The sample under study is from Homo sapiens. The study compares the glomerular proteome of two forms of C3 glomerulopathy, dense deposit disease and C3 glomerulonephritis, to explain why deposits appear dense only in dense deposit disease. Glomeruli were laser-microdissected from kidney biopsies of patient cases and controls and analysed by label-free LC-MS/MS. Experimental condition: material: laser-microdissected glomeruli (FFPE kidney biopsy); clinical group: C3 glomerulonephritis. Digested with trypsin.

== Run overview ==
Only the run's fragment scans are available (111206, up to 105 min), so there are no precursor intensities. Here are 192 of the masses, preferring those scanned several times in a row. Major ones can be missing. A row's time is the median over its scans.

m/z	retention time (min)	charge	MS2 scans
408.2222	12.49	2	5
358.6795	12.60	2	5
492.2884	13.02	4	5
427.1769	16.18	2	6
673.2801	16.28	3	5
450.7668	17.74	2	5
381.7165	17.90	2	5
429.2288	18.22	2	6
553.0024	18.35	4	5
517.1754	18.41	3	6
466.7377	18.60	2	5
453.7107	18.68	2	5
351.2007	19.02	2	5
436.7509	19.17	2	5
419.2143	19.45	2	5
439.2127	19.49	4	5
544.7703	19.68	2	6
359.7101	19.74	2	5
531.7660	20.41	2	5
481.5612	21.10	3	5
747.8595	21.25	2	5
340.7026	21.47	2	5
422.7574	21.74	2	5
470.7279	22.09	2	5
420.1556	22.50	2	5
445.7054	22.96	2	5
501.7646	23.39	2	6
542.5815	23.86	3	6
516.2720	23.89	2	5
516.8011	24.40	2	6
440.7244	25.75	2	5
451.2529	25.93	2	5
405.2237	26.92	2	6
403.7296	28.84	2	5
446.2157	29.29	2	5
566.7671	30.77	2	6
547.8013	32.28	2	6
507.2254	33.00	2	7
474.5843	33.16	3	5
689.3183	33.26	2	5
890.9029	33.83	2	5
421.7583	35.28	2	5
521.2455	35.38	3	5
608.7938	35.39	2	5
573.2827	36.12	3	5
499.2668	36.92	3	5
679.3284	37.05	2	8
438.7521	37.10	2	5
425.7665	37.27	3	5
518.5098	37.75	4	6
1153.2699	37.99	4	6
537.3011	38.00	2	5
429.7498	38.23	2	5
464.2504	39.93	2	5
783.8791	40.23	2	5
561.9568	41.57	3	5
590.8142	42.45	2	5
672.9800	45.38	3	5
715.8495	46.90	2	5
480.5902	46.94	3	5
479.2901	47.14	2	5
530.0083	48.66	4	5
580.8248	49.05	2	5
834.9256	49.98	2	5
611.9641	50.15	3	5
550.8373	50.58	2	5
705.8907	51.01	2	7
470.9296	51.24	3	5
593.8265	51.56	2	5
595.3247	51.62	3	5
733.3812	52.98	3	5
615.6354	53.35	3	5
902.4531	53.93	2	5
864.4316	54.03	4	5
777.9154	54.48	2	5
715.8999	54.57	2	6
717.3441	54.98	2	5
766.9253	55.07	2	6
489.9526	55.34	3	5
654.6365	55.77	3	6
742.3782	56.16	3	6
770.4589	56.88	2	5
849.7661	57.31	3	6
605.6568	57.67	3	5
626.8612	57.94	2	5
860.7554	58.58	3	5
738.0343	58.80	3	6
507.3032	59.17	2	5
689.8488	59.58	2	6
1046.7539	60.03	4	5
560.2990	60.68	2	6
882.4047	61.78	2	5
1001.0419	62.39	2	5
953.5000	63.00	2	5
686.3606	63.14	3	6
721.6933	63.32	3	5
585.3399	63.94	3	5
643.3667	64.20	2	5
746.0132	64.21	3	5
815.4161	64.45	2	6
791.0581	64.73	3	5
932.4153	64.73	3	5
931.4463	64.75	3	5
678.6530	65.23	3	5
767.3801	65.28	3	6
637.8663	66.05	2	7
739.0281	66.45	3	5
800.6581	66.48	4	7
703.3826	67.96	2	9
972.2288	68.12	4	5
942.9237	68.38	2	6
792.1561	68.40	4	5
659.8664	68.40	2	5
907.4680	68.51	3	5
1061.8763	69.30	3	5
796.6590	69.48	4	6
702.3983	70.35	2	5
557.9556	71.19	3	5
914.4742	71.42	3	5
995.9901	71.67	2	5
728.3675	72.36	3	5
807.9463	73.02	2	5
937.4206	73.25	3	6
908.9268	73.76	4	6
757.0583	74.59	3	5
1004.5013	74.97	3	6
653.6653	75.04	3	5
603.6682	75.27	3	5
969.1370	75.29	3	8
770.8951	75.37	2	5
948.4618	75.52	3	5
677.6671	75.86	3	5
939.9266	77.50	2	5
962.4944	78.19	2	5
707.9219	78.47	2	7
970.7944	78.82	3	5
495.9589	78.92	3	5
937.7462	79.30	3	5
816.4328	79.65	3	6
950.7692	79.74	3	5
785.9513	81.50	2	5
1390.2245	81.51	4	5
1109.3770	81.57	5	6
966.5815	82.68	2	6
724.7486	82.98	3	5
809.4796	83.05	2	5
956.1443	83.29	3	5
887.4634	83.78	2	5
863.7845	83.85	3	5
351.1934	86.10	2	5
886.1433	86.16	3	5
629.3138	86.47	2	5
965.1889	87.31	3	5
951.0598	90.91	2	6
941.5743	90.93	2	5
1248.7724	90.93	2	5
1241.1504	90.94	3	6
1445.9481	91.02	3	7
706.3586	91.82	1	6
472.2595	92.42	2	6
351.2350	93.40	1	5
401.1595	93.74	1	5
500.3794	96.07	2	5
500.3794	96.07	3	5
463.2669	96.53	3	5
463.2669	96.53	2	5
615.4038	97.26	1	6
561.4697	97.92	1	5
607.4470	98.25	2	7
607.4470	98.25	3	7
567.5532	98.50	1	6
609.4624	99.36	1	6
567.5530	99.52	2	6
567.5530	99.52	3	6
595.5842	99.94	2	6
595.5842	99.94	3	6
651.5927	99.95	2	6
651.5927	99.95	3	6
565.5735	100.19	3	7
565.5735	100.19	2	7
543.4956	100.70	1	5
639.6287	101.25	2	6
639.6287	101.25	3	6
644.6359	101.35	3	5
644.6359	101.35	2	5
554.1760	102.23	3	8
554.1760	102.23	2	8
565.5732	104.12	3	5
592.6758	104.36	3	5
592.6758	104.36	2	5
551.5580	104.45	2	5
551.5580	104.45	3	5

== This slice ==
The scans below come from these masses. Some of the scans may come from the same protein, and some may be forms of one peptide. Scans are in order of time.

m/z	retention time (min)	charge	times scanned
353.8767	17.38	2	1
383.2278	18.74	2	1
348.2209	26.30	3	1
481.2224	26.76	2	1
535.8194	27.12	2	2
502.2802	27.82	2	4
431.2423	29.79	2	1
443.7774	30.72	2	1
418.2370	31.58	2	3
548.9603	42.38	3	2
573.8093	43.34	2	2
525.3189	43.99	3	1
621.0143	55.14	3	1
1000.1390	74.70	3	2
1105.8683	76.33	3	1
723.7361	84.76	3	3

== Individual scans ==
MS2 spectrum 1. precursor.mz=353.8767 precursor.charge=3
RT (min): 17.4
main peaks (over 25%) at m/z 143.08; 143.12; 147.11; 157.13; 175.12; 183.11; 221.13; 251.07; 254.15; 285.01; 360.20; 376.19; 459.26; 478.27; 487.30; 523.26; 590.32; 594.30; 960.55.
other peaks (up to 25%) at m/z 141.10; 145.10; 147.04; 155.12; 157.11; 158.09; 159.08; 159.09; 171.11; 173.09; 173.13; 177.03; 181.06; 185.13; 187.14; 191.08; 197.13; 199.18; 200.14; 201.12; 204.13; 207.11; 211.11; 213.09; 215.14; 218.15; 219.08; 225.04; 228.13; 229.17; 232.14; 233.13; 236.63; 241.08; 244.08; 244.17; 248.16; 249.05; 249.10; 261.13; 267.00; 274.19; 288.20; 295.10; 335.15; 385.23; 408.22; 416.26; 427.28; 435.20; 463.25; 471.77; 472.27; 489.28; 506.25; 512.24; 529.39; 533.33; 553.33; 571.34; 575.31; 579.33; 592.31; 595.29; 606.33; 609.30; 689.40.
Assignment: VEK[Methyl]VTISNR
Certainty: high, 90%
Source protein: Heat shock protein HSP 90-beta (HSP90AB1, P08238) (or a close relative)
Assignments:
  157.11 y1-H2O
  158.09 y1-NH3
  175.12 y1
  201.12 a2
  211.11 b2-H2O
  236.63 y4-NH3^2
  376.19 y3
  416.26 y7^2
  471.77 y8-H2O^2
  472.27 y8-NH3^2
  489.28 y4
  553.33 b5-H2O
  571.34 b5
  590.32 y5
  689.40 y6
  960.55 y8

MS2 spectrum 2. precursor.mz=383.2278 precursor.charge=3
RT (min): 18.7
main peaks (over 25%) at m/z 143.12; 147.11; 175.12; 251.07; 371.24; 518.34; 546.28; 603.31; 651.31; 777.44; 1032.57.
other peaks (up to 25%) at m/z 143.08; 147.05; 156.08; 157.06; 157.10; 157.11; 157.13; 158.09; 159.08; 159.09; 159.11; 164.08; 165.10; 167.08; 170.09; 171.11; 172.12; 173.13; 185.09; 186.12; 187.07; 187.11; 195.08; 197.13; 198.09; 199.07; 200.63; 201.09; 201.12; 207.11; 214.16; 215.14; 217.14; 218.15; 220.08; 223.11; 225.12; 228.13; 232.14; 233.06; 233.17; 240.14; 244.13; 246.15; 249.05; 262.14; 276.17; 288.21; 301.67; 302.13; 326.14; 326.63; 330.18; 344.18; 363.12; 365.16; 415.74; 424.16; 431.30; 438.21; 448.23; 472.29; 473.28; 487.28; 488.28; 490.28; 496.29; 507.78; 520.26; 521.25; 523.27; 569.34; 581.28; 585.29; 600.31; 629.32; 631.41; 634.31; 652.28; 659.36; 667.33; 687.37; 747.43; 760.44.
Assignment: RRSYLTPVR
Certainty: very high, 98%
Source protein: Protein phosphatase 1 regulatory subunit 12A (PPP1R12A, O14974) (or a close relative)
Assignments:
  157.11 b2^2
  158.09 y1-NH3
  175.12 y1
  186.12 y3^2
  200.63 b3^2
  228.13 y4-NH3^2
  330.18 b5-NH3^2
  371.24 y3
  472.29 y4
  487.28 b8^2
  496.29 y8^2
  546.28 b4-NH3
  659.36 b5-NH3
  777.44 b6

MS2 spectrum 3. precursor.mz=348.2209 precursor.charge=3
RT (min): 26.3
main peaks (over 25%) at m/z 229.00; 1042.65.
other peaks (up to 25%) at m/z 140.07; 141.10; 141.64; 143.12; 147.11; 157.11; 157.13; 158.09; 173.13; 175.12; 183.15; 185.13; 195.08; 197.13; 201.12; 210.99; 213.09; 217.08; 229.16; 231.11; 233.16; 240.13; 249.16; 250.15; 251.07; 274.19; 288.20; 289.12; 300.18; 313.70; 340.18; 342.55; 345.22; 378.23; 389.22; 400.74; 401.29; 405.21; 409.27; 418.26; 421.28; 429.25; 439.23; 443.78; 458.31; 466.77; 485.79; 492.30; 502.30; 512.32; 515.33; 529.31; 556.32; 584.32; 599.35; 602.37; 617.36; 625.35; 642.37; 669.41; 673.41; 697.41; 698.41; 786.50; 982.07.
Assignment: RRLSELLR
Certainty: very high, 99%
Source protein: Heat shock protein HSP 90-beta (HSP90AB1, P08238)
Assignments:
  157.11 b2^2
  158.09 y1-NH3
  175.12 y1
  288.20 y2
  300.18 y5-H2O^2
  342.55 precursor-NH3^3
  378.23 b6^2
  401.29 y3
  409.27 b3-NH3
  443.78 y7^2
  512.32 y4-H2O
  599.35 y5-H2O
  617.36 y5
  625.35 b5-NH3
  642.37 b5
  1042.65 precursor

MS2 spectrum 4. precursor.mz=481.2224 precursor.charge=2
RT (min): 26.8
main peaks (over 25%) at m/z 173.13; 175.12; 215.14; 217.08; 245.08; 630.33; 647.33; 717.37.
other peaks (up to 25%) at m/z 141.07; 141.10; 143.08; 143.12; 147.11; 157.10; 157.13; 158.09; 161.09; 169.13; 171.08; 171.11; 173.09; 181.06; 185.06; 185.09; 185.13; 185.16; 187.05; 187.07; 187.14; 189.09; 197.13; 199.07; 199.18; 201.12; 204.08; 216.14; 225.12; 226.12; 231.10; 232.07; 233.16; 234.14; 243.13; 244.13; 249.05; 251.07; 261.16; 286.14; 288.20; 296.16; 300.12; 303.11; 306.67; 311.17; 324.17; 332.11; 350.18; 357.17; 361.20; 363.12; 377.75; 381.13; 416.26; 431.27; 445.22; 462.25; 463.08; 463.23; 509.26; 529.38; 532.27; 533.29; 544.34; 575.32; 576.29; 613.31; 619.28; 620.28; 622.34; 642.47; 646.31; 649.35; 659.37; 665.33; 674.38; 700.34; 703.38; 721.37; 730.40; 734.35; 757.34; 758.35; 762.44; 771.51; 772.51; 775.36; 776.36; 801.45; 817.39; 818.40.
Assignment: DESPATWR
Certainty: very high, 99%
Source protein: Protein phosphatase 1 regulatory subunit 12A (PPP1R12A, O14974)
Assignments:
  158.09 y1-NH3
  175.12 y1
  217.08 a2
  245.08 b2
  306.67 y5-H2O^2
  332.11 b3
  350.18 y6-H2O^2
  361.20 y2
  445.22 y3-NH3
  462.25 y3
  533.29 y4
  613.31 y5-NH3
  630.33 y5
  700.34 y6-NH3
  717.37 y6

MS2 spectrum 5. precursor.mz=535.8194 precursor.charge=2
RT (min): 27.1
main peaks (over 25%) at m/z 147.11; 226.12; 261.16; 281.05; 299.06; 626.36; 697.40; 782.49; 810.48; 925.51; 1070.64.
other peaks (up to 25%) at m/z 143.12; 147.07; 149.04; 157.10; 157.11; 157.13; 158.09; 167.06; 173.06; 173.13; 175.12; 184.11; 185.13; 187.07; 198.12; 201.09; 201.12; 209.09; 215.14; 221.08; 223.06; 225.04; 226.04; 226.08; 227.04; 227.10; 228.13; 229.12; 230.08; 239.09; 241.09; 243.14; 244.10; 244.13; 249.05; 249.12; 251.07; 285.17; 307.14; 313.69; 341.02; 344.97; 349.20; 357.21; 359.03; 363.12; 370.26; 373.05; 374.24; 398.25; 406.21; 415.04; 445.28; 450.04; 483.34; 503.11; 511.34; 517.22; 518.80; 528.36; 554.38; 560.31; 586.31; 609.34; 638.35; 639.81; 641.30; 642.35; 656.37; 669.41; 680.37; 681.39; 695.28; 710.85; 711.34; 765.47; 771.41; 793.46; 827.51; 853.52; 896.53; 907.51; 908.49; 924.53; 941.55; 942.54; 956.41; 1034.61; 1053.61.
Assignment: RQIIDAINK
Certainty: very high, 99%
Source protein: Collagen alpha-3(VI) chain (COL6A3, P12111)
Assignments:
  147.11 y1
  157.13 int AI-CO
  185.13 int AI
  187.07 int DA
  201.12 int ID-CO
  228.13 int IN
  229.12 int ID
  243.14 y2-H2O
  244.13 y2-NH3
  261.16 y2
  285.17 b2
  313.69 b5^2
  349.20 b6^2
  357.21 y3-NH3
  370.26 a3
  374.24 y3
  398.25 b3
  445.28 y4
  483.34 a4
  511.34 b4
  560.31 y5
  609.34 b5-NH3
  626.36 b5
  669.41 a6
  680.37 b6-NH3
  697.40 b6
  782.49 a7
  793.46 b7-NH3
  810.48 b7
  896.53 a8
  907.51 b8-NH3
  924.53 b8
  1070.64 precursor

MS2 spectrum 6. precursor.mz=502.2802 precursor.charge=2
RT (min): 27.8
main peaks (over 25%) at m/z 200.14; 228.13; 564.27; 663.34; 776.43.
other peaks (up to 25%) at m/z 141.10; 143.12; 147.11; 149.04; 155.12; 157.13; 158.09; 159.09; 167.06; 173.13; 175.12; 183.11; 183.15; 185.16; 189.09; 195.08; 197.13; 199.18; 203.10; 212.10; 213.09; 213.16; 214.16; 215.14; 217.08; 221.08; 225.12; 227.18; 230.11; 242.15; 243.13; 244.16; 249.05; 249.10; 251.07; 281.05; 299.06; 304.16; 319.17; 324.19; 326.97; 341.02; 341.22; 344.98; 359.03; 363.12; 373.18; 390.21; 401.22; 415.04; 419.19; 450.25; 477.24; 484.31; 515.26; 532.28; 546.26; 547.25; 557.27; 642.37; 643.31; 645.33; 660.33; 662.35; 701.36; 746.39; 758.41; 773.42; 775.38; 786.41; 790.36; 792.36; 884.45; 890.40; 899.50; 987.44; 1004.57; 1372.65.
Assignment: NILVSSAGSR
Certainty: very high, 99%
Source protein: Collagen alpha-3(VI) chain (COL6A3, P12111)
Assignments:
  158.09 y1-NH3
  175.12 y1
  185.16 int LV-CO
  199.18 int IL-CO
  200.14 a2
  213.16 int LV
  227.18 int IL
  228.13 b2
  319.17 y3
  324.19 b3-NH3
  341.22 b3
  373.18 y4-NH3
  390.21 y4
  477.24 y5
  546.26 y6-H2O
  547.25 y6-NH3
  564.27 y6
  645.33 y7-H2O
  663.34 y7
  758.41 y8-H2O
  776.43 y8

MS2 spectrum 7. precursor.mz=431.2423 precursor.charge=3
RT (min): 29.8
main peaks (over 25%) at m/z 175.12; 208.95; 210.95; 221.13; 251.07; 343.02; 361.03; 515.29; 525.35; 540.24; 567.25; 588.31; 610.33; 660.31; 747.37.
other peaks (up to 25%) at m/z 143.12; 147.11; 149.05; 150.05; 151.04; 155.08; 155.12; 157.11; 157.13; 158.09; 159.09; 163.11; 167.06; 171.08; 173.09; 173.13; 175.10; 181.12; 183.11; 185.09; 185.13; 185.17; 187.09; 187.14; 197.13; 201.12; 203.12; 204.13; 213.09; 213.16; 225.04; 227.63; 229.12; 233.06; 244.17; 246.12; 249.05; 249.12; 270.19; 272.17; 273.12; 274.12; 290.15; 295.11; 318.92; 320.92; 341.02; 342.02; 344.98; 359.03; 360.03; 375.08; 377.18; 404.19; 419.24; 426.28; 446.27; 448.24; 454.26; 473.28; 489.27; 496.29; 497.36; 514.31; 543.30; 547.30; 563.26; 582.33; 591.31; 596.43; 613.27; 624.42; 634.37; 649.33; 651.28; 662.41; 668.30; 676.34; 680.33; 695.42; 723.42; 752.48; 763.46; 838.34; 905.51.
Assignment: VRVAVVQYSDR
Certainty: very high, 99%
Source protein: Collagen alpha-3(VI) chain (COL6A3, P12111)
Assignments:
  157.11 y1-H2O
  158.09 y1-NH3
  175.12 y1
  273.12 y2-NH3
  290.15 y2
  377.18 y3
  426.28 b4
  525.35 b5
  540.24 y4
  588.31 y10-NH3^2
  596.43 a6
  624.42 b6
  668.30 y5
  752.48 b7
Probably mixed in: RLPENLYNDR, charge 3, m/z 430.56; its peaks: b2 270.19, y3 404.19, b4 496.29, y4 567.25, b5 610.33, y5 680.33, b6 723.42

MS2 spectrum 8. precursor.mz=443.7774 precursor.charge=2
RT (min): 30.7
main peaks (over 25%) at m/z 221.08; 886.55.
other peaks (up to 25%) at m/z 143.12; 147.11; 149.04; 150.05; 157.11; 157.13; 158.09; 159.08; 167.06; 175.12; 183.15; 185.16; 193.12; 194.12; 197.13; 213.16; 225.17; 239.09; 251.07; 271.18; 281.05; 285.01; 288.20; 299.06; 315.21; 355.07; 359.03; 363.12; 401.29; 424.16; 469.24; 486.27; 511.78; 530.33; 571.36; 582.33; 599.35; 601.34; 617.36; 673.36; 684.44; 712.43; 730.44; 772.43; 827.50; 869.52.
Relative to scan 3, the neutral mass is about 156.10 Da lighter. The peaks in common include that scan's y1, y2, y3 and y5. Moved by the same mass: scan 3's b5 to 486.27 (b4 here).
Assignment: RLSELLR
Certainty: very high, 99%
Source protein: Heat shock protein HSP 90-beta (HSP90AB1, P08238) (or a close relative)
Assignments:
  157.11 y1-H2O
  158.09 y1-NH3
  175.12 y1
  271.18 y2-NH3
  288.20 y2
  401.29 y3
  469.24 b4-NH3
  486.27 b4
  530.33 y4
  571.36 a5
  582.33 b5-NH3
  599.35 b5
  617.36 y5
  684.44 a6
  712.43 b6
  730.44 y6
  886.55 precursor

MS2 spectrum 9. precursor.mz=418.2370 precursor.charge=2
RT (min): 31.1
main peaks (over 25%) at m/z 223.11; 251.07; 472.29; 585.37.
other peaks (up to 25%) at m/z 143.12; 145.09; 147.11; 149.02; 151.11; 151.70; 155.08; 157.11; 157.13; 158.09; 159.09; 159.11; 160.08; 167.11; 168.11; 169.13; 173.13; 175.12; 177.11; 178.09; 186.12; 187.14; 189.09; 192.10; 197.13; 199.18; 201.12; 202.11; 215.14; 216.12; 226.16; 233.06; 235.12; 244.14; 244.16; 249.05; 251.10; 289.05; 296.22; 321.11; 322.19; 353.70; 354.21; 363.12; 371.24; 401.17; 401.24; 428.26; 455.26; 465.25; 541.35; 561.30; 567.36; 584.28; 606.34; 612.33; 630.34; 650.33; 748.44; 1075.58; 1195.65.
Compared with scan 2, this peptide measures about 312.20 Da lighter. The peaks in common include that scan's y1, y3 and y4.
Assignment: SYLTPVR
Certainty: very high, 99%
Source protein: Protein phosphatase 1 regulatory subunit 12A (PPP1R12A, O14974) (or a close relative)
Assignments:
  157.11 y1-H2O
  158.09 y1-NH3
  169.13 int PV-CO
  175.12 y1
  187.14 int LT-CO
  197.13 int PV
  215.14 int LT
  223.11 a2
  251.10 b2
  354.21 y3-NH3
  371.24 y3
  455.26 y4-NH3
  472.29 y4
  567.36 y5-H2O
  585.37 y5
  748.44 y6

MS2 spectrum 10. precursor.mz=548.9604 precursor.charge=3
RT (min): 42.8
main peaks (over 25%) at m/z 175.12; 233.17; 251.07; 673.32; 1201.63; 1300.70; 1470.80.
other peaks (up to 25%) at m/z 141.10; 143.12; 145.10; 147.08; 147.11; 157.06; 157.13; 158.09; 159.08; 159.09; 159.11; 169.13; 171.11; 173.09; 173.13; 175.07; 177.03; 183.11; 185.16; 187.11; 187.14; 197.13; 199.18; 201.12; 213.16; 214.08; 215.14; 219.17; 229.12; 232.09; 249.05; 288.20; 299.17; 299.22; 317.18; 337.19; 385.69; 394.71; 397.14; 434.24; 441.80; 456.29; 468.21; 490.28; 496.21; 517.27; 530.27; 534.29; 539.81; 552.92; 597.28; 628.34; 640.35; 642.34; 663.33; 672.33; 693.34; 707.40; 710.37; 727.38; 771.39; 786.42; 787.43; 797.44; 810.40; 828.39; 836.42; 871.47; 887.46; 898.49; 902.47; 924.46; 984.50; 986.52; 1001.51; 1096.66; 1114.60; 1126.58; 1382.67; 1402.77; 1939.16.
Assignment: SSGIVSLGVGDRNIDR
Certainty: very high, 99%
Source protein: Collagen alpha-3(VI) chain (COL6A3, P12111)
Assignments:
  143.12 int GI-CO
  147.08 a2
  157.06 b2-H2O
  158.09 y1-NH3
  159.11 int VS-CO
  171.11 int GI
  173.13 int SL-CO
  175.07 b2
  175.12 y1
  183.11 int SL-H2O
  185.16 int IV-CO
  187.11 int VS
  201.12 int SL
  213.16 int IV
  214.08 b3-H2O
  229.12 int ID
  232.09 b3
  337.19 y5^2
  385.69 y6-H2O^2
  394.71 y6^2
  517.27 y4
  642.34 y12-NH3^2
  707.40 y13^2
  727.38 y14-NH3^2
  828.39 y7-NH3
  1001.51 y9
  1114.60 y10
  1201.63 y11
  1300.70 y12
  1470.80 y14

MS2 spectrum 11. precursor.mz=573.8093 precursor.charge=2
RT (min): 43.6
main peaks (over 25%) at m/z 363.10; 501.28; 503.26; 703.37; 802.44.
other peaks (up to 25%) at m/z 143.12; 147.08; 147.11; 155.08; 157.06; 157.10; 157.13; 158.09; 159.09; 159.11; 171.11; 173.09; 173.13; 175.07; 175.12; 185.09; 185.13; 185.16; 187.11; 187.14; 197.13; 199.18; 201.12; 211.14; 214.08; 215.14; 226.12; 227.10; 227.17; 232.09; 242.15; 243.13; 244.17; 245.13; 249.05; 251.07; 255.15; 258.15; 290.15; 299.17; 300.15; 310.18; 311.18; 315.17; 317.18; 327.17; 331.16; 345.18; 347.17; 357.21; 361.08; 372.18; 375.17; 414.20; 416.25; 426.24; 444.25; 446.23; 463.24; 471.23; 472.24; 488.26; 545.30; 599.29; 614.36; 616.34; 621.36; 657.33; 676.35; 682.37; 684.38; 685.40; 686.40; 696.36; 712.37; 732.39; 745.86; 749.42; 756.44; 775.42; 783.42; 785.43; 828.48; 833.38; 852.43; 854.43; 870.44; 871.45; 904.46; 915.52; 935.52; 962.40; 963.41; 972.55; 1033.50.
Against scan 10, this peptide measures about 498.26 Da lighter. Recurring here: that scan's b2, b3 and y1. Shifted by that mass: that scan's y9 to 503.26 (y5 here), y10 to 616.34 (y6 here), y11 to 703.37 (y7 here), y12 to 802.44 (y8 here), y14 to 972.55 (y10 here).
Assignment: SSGIVSLGVGDR
Certainty: very high, 99%
Source protein: Collagen alpha-3(VI) chain (COL6A3, P12111)
Assignments:
  143.12 int GI-CO
  147.08 a2
  157.06 b2-H2O
  157.10 int GV
  158.09 y1-NH3
  159.11 int VS-CO
  171.11 int GI
  173.13 int SL-CO
  175.07 b2
  175.12 y1
  187.11 int VS
  201.12 int SL
  214.08 b3-H2O
  232.09 b3
  258.15 int SGI
  290.15 y2
  317.18 a4
  327.17 b4-H2O
  345.18 b4
  347.17 y3
  446.23 y4
  503.26 y5
  616.34 y6
  703.37 y7
  802.44 y8
  915.52 y9
  972.55 y10
Probably mixed in: LEEVMQELR, charge 2, m/z 573.79; its peaks: b2 243.13, b3 372.18, y4 545.30, y5 676.35, y7 904.46, y8 1033.50

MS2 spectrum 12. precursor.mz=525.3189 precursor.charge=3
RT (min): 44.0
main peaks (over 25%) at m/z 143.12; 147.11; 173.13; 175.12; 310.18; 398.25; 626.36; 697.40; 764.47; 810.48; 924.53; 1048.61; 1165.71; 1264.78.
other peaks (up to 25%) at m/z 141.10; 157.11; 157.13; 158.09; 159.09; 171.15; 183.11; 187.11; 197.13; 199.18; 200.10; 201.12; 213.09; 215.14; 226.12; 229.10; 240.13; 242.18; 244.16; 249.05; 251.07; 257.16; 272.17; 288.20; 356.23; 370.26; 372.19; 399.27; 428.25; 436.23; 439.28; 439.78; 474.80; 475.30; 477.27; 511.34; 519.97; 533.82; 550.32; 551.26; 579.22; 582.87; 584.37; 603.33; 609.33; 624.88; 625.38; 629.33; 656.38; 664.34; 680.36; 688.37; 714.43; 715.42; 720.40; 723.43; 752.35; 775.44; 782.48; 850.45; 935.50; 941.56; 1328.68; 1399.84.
Compared with scan 5, this peptide measures about 503.31 Da heavier. The peaks in common include that scan's b3, b4, b5, b6, b7, b8 and y1. Shifted by that mass: that scan's y2 to 764.47 (y6 here).
Assignment: RQIIDAINK[Methyl]VVYK
Certainty: high, 90%
Source protein: Collagen alpha-3(VI) chain (COL6A3, P12111)
Assignments:
  147.11 y1
  257.16 int NK[Methyl]
  310.18 y2
  356.23 int NK[Methyl]V
  370.26 a3
  398.25 b3
  439.28 y7^2
  474.80 y8^2
  511.34 b4
  533.82 b9^2
  609.33 b5-NH3
  626.36 b5
  680.36 b6-NH3
  697.40 b6
  714.43 b12^2
  764.47 y6
  810.48 b7
  924.53 b8
  1048.61 b9-H2O
  1165.71 b10
  1264.78 b11
  1399.84 y12-H2O

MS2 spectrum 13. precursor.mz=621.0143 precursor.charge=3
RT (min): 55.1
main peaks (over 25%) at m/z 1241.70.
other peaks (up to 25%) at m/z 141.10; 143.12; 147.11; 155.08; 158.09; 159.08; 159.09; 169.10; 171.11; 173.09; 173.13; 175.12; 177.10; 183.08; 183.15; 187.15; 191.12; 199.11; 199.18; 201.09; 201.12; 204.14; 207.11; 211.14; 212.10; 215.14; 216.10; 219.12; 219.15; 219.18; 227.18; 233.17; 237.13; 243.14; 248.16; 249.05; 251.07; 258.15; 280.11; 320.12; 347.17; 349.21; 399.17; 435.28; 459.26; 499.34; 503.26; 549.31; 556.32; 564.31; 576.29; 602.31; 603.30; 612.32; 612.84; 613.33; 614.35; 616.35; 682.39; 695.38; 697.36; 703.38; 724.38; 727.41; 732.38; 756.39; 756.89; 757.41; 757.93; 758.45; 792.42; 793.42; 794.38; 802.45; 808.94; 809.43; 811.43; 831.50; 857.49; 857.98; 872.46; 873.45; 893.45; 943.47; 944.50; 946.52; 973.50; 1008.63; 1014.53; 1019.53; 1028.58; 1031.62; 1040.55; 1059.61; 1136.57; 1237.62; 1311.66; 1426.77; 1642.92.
Compared with scan 11, this peptide measures about 714.42 Da heavier. Shared peaks include scan 11's y1, y5, y6 and y7. Shifted by that mass: that scan's b3 to 946.52 (b9 here), b4 to 1059.61 (b10 here).
Assignment: FAQVIRSSGIVSLGVGDR
Certainty: very high, 99%
Source protein: Collagen alpha-3(VI) chain (COL6A3, P12111)
Assignments:
  158.09 y1-NH3
  175.12 y1
  191.12 a2
  219.12 b2
  258.15 int SGI
  347.17 b3
  349.21 b6-H2O^2
  503.26 y5
  614.35 b12-H2O^2
  616.35 y6
  703.38 y7
  757.93 b15^2
  802.45 b7
  857.49 y17^2
  872.46 b8-NH3
  946.52 b9
  1059.61 b10
  1642.92 y16

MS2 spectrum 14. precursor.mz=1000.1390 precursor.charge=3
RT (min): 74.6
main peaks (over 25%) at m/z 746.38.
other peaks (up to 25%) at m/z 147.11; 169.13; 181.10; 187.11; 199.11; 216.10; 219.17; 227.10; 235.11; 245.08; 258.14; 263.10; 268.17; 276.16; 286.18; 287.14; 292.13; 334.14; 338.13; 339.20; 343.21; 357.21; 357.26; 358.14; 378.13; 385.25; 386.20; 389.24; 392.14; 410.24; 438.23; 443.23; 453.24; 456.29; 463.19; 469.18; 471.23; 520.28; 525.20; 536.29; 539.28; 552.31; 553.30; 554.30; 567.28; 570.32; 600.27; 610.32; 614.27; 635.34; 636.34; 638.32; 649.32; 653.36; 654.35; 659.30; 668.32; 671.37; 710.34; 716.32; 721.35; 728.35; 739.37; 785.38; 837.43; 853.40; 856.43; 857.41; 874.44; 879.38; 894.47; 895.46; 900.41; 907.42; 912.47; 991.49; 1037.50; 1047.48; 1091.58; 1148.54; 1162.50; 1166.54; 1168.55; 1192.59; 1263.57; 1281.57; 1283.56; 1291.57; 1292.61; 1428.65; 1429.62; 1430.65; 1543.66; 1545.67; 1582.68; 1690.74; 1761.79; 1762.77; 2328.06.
Assignment: VSVVANTPSGPVEAFDFDEYQPEMLEK
Certainty: very high, 99%
Source protein: Collagen alpha-3(VI) chain (COL6A3, P12111)
Assignments:
  147.11 y1
  181.10 int TP-H2O
  187.11 b2
  199.11 int TP
  216.10 int NT
  227.10 int PE
  235.11 int FD-CO
  245.08 int DE
  258.14 y2-H2O
  263.10 int FD
  268.17 b3-H2O
  276.16 y2
  286.18 b3
  287.14 int ANT
  292.13 int YQ
  334.14 int AFD
  357.21 int SVVA
  358.14 int PEM
  378.13 int DFD
  385.25 b4
  389.24 y3
  392.14 int FDE
  456.29 b5
  463.19 int EAFD
  471.23 int PEML
  520.28 y4
  525.20 int FDFD
  552.31 b6-H2O
  553.30 b6-NH3
  567.28 int PSGPVE
  570.32 b6
  600.27 int PEMLE
  649.32 y5
  653.36 b7-H2O
  654.35 b7-NH3
  659.30 int PVEAFD
  671.37 b7
  728.35 y6-H2O
  746.38 y6
  837.43 b9-H2O
  856.43 y7-H2O
  857.41 y7-NH3
  874.44 y7
  894.47 b10-H2O
  895.46 b10-NH3
  912.47 b10
  1037.50 y8
  1091.58 b12-NH3
  1148.54 y9-H2O
  1166.54 y9
  1263.57 y10-H2O
  1281.57 y10
  1428.65 y11
  1543.66 y12
  1690.74 y13
  1761.79 y14
  2328.06 y20

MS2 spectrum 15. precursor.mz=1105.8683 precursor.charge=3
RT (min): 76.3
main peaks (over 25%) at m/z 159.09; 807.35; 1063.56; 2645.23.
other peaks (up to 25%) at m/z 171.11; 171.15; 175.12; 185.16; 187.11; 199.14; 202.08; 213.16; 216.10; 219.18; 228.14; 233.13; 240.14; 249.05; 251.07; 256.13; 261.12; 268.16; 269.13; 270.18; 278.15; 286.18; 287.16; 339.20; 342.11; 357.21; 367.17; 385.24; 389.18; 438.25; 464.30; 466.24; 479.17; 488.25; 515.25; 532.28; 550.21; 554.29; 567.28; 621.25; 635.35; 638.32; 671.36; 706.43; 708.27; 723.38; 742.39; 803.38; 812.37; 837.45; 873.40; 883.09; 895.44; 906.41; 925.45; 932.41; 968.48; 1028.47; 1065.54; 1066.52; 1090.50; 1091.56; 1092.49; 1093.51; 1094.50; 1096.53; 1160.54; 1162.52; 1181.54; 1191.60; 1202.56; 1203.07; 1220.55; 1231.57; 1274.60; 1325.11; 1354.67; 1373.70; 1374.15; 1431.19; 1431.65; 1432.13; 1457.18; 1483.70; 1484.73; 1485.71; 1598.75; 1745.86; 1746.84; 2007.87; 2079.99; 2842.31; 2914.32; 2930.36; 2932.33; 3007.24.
Relative to scan 14, this peptide measures about 317.19 Da heavier. Shared peaks include that scan's b2, b3, b4 and b7. Shifted by that mass: that scan's y1 to 464.30 (y3 here), y3 to 706.43 (y5 here), y6 to 1063.56 (y8 here), y7 to 1191.60 (y9 here), y8 to 1354.67 (y10 here).
Assignment: VSVVANTPSGPVEAFDFDEYQPEMLEK[Methyl]FR
Certainty: high, 85%
Runners-up: another sequence or form (very low, 15%)
Source protein: Collagen alpha-3(VI) chain (COL6A3, P12111)
Assignments:
  175.12 y1
  187.11 b2
  268.16 b3-H2O
  270.18 int VVA
  286.18 b3
  357.21 int SVVA
  385.24 b4
  389.18 int YQP
  464.30 y3
  532.28 y8^2
  671.36 b7
  706.43 y5
  837.45 b9-H2O
  873.40 y13^2
  895.44 b10-NH3
  1063.56 y8
  1091.56 b12-NH3
  1191.60 y9
  1202.56 y19^2
  1274.60 y21^2
  1354.67 y10
  1457.18 y25-H2O^2
  1483.70 y11
  1598.75 y12
  2007.87 y15
  2645.23 y22
  2842.31 y24-H2O
  2914.32 y25-NH3

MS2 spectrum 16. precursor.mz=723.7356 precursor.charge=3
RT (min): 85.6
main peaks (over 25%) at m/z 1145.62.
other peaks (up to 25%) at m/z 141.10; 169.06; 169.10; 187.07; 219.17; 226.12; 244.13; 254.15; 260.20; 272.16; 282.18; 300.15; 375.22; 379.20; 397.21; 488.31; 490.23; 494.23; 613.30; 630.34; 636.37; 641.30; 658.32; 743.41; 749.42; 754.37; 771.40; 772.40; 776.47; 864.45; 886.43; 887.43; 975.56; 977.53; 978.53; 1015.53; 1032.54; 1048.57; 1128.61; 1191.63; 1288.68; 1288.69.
Assignment: QLTLLGGPTPN[Deamidated]TGAALEFVLR
Certainty: low, 60%
Runners-up: another sequence or form (low, 40%)
Source protein: Collagen alpha-3(VI) chain (COL6A3, P12111), if the peptide is right
Assignments:
  772.40 y15^2
  776.47 y6
  975.56 y9
  1191.63 y11
  1288.69 y12

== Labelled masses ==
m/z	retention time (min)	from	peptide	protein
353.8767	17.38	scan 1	VEK[Methyl]VTISNR	HSP90AB1 (or a close relative)
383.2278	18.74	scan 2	RRSYLTPVR	PPP1R12A (or a close relative)
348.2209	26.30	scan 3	RRLSELLR	HSP90AB1
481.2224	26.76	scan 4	DESPATWR	PPP1R12A
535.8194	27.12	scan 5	RQIIDAINK	COL6A3
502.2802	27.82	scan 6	NILVSSAGSR	COL6A3
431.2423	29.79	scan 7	VRVAVVQYSDR	COL6A3
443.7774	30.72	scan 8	RLSELLR	HSP90AB1 (or a close relative)
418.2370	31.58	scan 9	SYLTPVR	PPP1R12A (or a close relative)
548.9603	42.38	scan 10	SSGIVSLGVGDRNIDR	COL6A3
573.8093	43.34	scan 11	SSGIVSLGVGDR	COL6A3
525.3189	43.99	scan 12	RQIIDAINK[Methyl]VVYK	COL6A3
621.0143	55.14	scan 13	FAQVIRSSGIVSLGVGDR	COL6A3
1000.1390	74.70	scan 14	VSVVANTPSGPVEAFDFDEYQPEMLEK	COL6A3
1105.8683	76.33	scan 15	VSVVANTPSGPVEAFDFDEYQPEMLEK[Methyl]FR	COL6A3
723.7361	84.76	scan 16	QLTLLGGPTPN[Deamidated]TGAALEFVLR (uncertain)	COL6A3, if the peptide is right

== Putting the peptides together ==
- Scans 1, 3 and 8: 3 peptides of Heat shock protein HSP 90-beta (HSP90AB1, P08238). These scans cover residues 449-456 and 575-583 of its 724 residues. 2 of the peptides could also come from a close relative.
- Scans 2, 4 and 9: 3 peptides of Protein phosphatase 1 regulatory subunit 12A (PPP1R12A, O14974). These scans cover residues 430-437 and 666-674 of its 1030 residues. 2 of the peptides could also come from a close relative.
- Scans 5, 6, 7, 10, 11, 12, 13, 14 and 15: 9 peptides of Collagen alpha-3(VI) chain (COL6A3, P12111). These scans cover residues 1065-1075, 1118-1127, 1559-1580, 1700-1712 and 1887-1915 of its 3177 residues. Scan 16 may belong here too.